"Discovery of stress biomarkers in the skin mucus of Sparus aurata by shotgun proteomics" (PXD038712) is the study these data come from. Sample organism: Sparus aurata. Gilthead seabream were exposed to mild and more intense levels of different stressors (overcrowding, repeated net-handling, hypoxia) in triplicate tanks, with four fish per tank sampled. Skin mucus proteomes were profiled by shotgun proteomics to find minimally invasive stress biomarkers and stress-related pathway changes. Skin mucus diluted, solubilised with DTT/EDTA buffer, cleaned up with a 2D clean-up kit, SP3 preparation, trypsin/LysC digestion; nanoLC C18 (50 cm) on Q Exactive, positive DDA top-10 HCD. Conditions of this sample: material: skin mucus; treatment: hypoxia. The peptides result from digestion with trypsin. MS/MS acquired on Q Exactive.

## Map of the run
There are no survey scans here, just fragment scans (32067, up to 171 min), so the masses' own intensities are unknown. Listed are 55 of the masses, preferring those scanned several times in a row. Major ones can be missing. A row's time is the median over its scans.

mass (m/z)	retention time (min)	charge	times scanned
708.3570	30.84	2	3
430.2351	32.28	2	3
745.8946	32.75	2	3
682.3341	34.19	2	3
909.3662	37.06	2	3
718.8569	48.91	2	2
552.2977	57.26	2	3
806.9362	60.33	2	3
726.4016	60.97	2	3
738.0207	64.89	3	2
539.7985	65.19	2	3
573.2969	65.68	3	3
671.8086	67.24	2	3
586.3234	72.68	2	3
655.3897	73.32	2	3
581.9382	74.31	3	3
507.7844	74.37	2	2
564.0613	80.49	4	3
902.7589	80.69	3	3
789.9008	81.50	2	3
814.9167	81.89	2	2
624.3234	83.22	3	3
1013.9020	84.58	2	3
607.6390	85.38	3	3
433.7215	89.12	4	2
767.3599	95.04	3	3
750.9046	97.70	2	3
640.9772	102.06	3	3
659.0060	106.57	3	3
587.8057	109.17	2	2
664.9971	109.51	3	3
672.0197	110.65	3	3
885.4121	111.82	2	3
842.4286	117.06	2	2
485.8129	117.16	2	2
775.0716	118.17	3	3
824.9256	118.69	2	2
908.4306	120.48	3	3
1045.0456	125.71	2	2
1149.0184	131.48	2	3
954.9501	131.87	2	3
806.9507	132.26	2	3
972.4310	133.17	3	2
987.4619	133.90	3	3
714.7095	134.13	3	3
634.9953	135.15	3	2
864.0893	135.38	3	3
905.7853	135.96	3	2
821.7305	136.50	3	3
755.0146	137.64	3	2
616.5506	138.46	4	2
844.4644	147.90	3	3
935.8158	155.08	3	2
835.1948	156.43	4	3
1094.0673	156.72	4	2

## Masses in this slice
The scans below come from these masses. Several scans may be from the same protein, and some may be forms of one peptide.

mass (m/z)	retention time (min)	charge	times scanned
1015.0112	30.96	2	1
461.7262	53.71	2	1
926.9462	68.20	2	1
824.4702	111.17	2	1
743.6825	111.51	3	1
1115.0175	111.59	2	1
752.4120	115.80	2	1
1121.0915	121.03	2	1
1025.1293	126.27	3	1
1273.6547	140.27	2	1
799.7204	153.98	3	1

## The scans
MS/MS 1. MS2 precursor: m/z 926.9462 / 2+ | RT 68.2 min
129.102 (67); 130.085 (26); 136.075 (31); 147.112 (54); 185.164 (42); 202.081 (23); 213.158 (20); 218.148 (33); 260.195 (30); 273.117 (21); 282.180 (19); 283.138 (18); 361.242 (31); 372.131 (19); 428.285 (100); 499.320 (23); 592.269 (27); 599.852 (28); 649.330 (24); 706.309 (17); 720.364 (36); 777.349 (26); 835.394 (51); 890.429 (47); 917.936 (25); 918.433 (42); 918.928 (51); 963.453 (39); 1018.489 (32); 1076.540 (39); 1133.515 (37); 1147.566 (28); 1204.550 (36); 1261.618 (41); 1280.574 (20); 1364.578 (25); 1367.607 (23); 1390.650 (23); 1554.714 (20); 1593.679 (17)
Annotated peaks: 147.112: y1 +K, 260.195: y2 +I, 361.242: y3 +T, 649.330: y5 +C[+57.0215]Q, 720.364: y6 +A, 835.394: y7 +D, 963.453: y8 +Q, 1076.540: y9 +L, 1147.566: y10 +A, 1261.618: y11 +N, 1390.650: y12 +E, 592.269: b5, 706.309: b6 +N, 777.349: b7 +A, 890.429: b8 +L, 1018.489: b9 +Q, 1133.515: b10 +D, 1204.550: b11 +A, 1364.578: b12 +C[+57.0215], 1593.679: b14 +QT, 129.102: y1-H2O, 130.085: y1-NH3, 283.138: b3-NH3, 917.936: precursor-H2O++, 918.433: precursor-NH3++, 136.075: immonium Y, 918.928: precursor-NH3++ iso1
Matches:
1. KGNYENALQDAC[+57.0215]QTIK (99%)
Protein: Stress-induced-phosphoprotein 1 (STIP1, A0A671U2K8)

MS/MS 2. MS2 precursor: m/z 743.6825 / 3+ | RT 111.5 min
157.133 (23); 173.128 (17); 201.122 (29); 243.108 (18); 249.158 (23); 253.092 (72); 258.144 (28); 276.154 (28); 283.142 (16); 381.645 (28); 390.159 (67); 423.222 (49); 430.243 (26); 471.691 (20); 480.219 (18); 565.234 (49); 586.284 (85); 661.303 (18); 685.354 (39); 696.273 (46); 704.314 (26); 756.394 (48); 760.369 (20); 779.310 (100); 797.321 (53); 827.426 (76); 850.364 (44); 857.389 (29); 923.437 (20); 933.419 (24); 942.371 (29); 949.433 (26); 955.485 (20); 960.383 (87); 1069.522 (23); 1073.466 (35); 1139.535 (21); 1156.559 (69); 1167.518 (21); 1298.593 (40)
Annotated peaks: 276.154: y2 +EK, 423.222: y3 +F, 586.284: y4 +Y, 685.354: y5 +V, 756.394: y6 +A, 827.426: y7 +A, 955.485: y8 +Q, 1069.522: y9 +N, 1156.559: y10 +S, 253.092: b2 +HD, 565.234: b5 +PTN, 696.273: b6 +M, 797.321: b7 +T, 960.383: b8 +Y, 1073.466: b9 +I, 258.144: y2-H2O, 1139.535: y10-NH3, 779.310: b7-H2O, 390.159: b7-H2O++, 942.371: b8-H2O, 471.691: b8-H2O++, 173.128: internal IS-CO, 201.122: internal IS, 243.108: internal NQ
Matches:
1. HDPTNMTYISNQAAVYFEK (99%)
Protein: Stress-induced-phosphoprotein 1 (STIP1, A0A671U2K8)

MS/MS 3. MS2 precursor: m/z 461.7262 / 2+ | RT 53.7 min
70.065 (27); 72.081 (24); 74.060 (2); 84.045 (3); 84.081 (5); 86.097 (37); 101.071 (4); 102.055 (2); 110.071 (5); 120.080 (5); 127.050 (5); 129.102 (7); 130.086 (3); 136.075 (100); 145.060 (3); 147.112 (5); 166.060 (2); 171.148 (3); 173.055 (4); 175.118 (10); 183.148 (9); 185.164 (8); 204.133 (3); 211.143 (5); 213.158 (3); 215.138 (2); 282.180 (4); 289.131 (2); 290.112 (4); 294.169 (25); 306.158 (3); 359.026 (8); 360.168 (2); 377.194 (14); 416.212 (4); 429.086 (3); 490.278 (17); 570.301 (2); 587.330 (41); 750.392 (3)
Annotated peaks: 175.118: y1 +R, 306.158: y2 +M, 377.194: y3 +A, 490.278: y4 +L, 587.330: y5 +P, 294.169: y5++, 750.392: y6 +Y, 173.055: b2 +GD, 289.131: y2-NH3, 360.168: y3-NH3, 570.301: y5-NH3, 145.060: a2, 183.148: internal PL-CO, 211.143: internal PL, 282.180: internal PLA, 70.065: immonium P, 86.097: immonium L/I, 136.075: immonium Y
Matches:
1. GDYPLAMR (99%)
Protein: Stress-induced-phosphoprotein 1 (STIP1, A0A671U2K8)

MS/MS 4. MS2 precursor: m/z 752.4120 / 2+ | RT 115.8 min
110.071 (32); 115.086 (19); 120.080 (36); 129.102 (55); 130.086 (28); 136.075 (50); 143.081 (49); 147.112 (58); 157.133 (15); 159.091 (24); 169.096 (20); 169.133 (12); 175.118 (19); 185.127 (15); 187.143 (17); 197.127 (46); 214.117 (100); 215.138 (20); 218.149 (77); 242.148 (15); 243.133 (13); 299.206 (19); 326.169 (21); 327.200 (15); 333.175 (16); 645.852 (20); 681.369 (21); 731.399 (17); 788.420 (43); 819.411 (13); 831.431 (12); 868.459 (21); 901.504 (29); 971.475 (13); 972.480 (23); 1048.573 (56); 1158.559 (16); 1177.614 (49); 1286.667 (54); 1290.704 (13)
Annotated peaks: 147.112: y1 +K, 218.149: y2 +A, 333.175: y3 +D, 731.399: y6 +RLE, 788.420: y7 +G, 901.504: y8 +L, 1048.573: y9 +F, 1177.614: y10 +E, 1290.704: y11 +L, 645.852: y11++, 681.369: y12++ +A, 143.081: b2 +AA, 214.117: b3 +A, 327.200: b4 +L, 1286.667: b12, 129.102: y1-H2O, 130.086: y1-NH3, 115.086: a2, 299.206: a4, 157.133: internal AL-CO, 185.127: internal AL, 215.138: internal LE-CO, 243.133: internal LE, 120.080: immonium F
Matches:
1. AAALEFLGRLEDAK (99%)
Protein: Stress-induced-phosphoprotein 1 (STIP1, A0A671U2K8)

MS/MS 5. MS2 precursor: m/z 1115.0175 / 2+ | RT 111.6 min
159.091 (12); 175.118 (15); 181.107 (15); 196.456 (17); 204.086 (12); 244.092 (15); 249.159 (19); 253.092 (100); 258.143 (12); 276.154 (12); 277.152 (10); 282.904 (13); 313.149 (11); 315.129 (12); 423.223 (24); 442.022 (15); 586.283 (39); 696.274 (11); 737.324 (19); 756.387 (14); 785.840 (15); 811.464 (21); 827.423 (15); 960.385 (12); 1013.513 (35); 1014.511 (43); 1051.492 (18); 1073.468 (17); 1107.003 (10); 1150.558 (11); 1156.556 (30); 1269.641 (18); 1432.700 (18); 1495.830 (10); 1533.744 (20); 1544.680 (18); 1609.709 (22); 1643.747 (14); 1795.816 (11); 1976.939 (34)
The same neutral mass as scan 2, in a different charge state and at about the same time. Recurring here: that scan's b8, b9, y2, y3, y4, y6, y7 and y10.
Annotated peaks: 276.154: y2 +EK, 423.223: y3 +F, 586.283: y4 +Y, 756.387: y6 +AV, 827.423: y7 +A, 1156.556: y10 +SNQ, 1269.641: y11 +I, 1432.700: y12 +Y, 1533.744: y13 +T, 1976.939: y17, 253.092: b2 +HD, 696.274: b6, 960.385: b8 +TY, 1073.468: b9 +I, 737.324: b13++, 1544.680: b14 +A, 1643.747: b15 +V, 258.143: y2-H2O, 249.159: internal YI-CO, 277.152: internal YI, 313.149: internal PTN
Matches:
1. HDPTNMTYISNQAAVYFEK (99%)
Protein: Stress-induced-phosphoprotein 1 (STIP1, A0A671U2K8)

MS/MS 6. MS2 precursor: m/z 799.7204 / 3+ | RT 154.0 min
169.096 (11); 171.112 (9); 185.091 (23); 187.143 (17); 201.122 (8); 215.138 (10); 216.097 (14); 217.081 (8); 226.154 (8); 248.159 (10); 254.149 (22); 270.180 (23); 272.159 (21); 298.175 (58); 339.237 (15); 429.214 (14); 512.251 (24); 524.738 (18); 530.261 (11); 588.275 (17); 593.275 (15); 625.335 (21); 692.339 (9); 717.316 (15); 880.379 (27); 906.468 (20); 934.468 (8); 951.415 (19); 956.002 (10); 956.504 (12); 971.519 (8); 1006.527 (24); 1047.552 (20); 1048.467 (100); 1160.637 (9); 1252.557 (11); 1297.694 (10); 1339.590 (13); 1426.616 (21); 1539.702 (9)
Annotated peaks: 588.275: y4, 717.316: y5 +E, 880.379: y6 +Y, 951.415: y7 +A, 1048.467: y8 +P, 524.738: y8++, 1252.557: y10 +GF, 1339.590: y11 +S, 1426.616: y12 +S, 1539.702: y13 +L, 185.091: b2 +[+42.0106]-AA, 298.175: b3 +L, 429.214: b4 +M, 530.261: b5 +T, 971.519: b9, 512.251: b5-H2O, 625.335: b6-H2O, 270.180: a3, 169.096: internal PA, 187.143: internal TL-CO, 201.122: internal LS, 215.138: internal TL, 216.097: internal SQ, 217.081: internal ES
Matches:
1. [+42.0106]-AALMTLSQLSSGFPAYESYYR (99%)
Protein: Epidermal growth factor receptor substrate 15-like 1 (LOC115572394, A0A671YVW7)
Probably co-isolated: LGTITVSEVAQHILELVTDETK, charge 3, m/z 799.44; its peaks: 171.112: b2, 248.159: y2, 272.159: b3, 593.275: y5, 692.339: y6, 934.468: y8, 1047.552: y9, 1160.637: y10, 1297.694: y11

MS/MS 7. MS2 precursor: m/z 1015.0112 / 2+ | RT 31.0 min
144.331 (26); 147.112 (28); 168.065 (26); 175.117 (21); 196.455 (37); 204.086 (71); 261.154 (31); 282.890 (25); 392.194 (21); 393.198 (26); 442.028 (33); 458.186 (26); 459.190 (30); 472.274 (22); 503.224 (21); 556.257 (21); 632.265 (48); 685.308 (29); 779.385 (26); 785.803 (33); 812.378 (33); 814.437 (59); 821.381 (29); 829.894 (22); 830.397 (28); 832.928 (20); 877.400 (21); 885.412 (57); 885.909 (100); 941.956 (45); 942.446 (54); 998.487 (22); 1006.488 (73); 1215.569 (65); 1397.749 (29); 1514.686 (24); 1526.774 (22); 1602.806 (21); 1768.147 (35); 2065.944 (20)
Annotated peaks: 147.112: y1 +K, 814.437: y7, 1397.749: y12, 1526.774: y13 +E, 503.224: b4, 632.265: b5 +E, 1215.569: b10, 821.381: b14++, 885.412: b15++ +Q, 941.956: b16++ +L, 812.378: b14-H2O++, 1006.488: precursor-NH3++, 885.909: b15++ iso1
Matches:
1. TTYHEGLRQEPSNQQLK (90%)
Protein: Stress-induced-phosphoprotein 1 (STIP1, A0A671U2K8)

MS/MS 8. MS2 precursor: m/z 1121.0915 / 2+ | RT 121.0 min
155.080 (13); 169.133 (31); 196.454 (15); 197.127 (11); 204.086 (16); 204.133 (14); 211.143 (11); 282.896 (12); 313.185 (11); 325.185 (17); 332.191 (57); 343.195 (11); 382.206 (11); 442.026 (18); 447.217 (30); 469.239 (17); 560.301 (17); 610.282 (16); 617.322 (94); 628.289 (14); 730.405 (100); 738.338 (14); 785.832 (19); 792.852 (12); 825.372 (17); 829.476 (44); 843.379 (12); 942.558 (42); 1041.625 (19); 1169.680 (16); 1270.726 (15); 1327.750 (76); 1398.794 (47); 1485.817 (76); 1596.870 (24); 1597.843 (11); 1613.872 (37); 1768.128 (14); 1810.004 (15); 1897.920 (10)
Annotated peaks: 204.133: y2 +GK, 332.191: y4 +GA, 447.217: y5 +D, 560.301: y6 +L, 617.322: y7 +G, 730.405: y8 +L, 829.476: y9 +V, 942.558: y10 +L, 1041.625: y11 +V, 1169.680: y12 +Q, 1270.726: y13 +T, 1327.750: y14 +G, 1398.794: y15 +A, 1485.817: y16 +S, 1613.872: y17 +Q, 1810.004: y19 +PV, 628.289: b7, 843.379: b9 +QS, 610.282: b7-H2O, 738.338: b8-H2O, 825.372: b9-H2O, 155.080: internal GP, 169.133: internal PV-CO, 197.127: internal PV, 325.185: internal PVQ, 382.206: internal GPVQ
Matches:
1. ASESGPVQSAGTQVLVLGLDGAGK (99%)
Protein: ADP-ribosylation factor-like 9 (arl9, A0A671UW07)

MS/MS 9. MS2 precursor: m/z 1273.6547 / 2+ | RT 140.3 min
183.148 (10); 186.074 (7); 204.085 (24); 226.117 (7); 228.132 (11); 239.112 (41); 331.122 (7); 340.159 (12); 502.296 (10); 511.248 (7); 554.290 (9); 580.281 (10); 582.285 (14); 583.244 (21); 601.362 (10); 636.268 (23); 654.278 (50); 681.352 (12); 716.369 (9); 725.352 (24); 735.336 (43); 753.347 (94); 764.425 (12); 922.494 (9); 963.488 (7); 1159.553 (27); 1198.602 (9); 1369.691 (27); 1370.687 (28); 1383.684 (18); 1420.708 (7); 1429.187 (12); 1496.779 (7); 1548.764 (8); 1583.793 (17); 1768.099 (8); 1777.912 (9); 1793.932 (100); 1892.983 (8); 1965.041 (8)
Annotated peaks: 502.296: y4, 601.362: y5 +V, 764.425: y6 +Y, 922.494: y8 +SA, 1198.602: y10 +EF, 1383.684: y12 +GQ, 1583.793: y14 +SL, 1793.932: y16 +PL, 1892.983: y17 +V, 239.112: b2 +TH, 340.159: b3 +T, 583.244: b5 +QD, 654.278: b6 +A, 753.347: b7 +V, 963.488: b9 +PL, 636.268: b6-H2O, 735.336: b7-H2O, 725.352: a7, 228.132: internal VQ
Matches:
1. THTQDAVPLSLGQEFSAYVQQVK (90%)
Protein: Fumarate hydratase, mitochondrial (FH, A0A671VNF3)

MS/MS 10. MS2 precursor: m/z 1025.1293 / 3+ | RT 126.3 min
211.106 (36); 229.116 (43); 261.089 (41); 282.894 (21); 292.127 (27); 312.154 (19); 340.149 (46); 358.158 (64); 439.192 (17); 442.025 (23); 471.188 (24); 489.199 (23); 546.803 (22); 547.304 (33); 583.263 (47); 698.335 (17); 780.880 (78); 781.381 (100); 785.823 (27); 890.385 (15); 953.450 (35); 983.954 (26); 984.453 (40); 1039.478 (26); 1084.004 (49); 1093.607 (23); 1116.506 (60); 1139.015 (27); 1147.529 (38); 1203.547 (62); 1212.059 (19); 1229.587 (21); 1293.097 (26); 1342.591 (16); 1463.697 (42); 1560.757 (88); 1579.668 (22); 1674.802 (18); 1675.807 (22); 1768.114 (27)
Annotated peaks: 583.263: y4, 953.450: y8, 1116.506: y9 +Y, 1229.587: y10 +I, 1463.697: y12 +PH, 1560.757: y13 +P, 780.880: y13++, 1674.802: y14 +N, 983.954: y16++ +YE, 1147.529: y20++, 1293.097: y22++ +YQ, 229.116: b2 +EV, 358.158: b3 +E, 489.199: b4 +M, 1039.478: y17-NH3++, 1139.015: y20-NH3++, 211.106: b2-H2O, 340.149: b3-H2O, 471.188: b4-H2O, 261.089: internal EM, 292.127: internal YQ, 781.381: y13++ iso1, 984.453: y16++ iso1, 1675.807: y14 iso1
Matches:
1. EVEMYQGAAQYENPPHIYALADNMYR (90%)
Protein: Osteoclast-stimulating factor 1 (MYO1E, A0A671Y7W2)

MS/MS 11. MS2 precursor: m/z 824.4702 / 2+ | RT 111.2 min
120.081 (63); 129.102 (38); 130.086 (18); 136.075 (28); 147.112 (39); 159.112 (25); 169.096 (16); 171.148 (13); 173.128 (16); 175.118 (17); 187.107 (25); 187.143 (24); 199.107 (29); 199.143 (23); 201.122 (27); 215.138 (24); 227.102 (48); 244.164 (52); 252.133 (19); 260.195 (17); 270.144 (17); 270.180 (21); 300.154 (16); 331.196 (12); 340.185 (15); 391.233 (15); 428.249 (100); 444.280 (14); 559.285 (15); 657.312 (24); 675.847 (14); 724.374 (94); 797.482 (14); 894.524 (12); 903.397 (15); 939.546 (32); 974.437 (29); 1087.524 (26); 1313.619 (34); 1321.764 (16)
Annotated peaks: 147.112: y1 +K, 331.196: y3 +PS, 428.249: y4 +P, 939.546: y9, 1321.764: y13, 227.102: b2 +EP, 129.102: y1-H2O, 130.086: y1-NH3, 199.107: a2, 252.133: internal PAT-H2O, 270.144: internal PAT
Matches:
1. EPVPATLPTSLIPPSK as its M+1 isotope (70%)
Protein: Epidermal growth factor receptor substrate 15-like 1 (LOC115572394, A0A671YVW7), if the peptide is right

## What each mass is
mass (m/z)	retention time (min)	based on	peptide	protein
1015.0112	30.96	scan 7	TTYHEGLRQEPSNQQLK	STIP1
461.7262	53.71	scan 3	GDYPLAMR	STIP1
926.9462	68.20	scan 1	KGNYENALQDAC[+57.0215]QTIK	STIP1
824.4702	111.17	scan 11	EPVPATLPTSLIPPSK as its M+1 isotope (uncertain)	Epidermal growth factor receptor substrate 15-like 1 (A0A671YVW7), if the peptide is right
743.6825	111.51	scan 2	HDPTNMTYISNQAAVYFEK	STIP1
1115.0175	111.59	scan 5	HDPTNMTYISNQAAVYFEK	STIP1
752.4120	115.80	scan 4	AAALEFLGRLEDAK	STIP1
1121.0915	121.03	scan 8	ASESGPVQSAGTQVLVLGLDGAGK	arl9
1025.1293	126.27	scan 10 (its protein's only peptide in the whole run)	EVEMYQGAAQYENPPHIYALADNMYR	MYO1E (rests on one peptide)
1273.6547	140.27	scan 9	THTQDAVPLSLGQEFSAYVQQVK	Fumarate hydratase, mitochondrial (A0A671VNF3)
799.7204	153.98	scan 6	[+42.0106]-AALMTLSQLSSGFPAYESYYR	Epidermal growth factor receptor substrate 15-like 1 (A0A671YVW7)

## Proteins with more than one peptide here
- Scans 1, 2, 3, 4, 5 and 7: 5 peptides of Stress-induced-phosphoprotein 1 (STIP1, A0A671U2K8). These scans cover residues 79-94, 107-137, 281-299 and 401-408 of its 570 residues.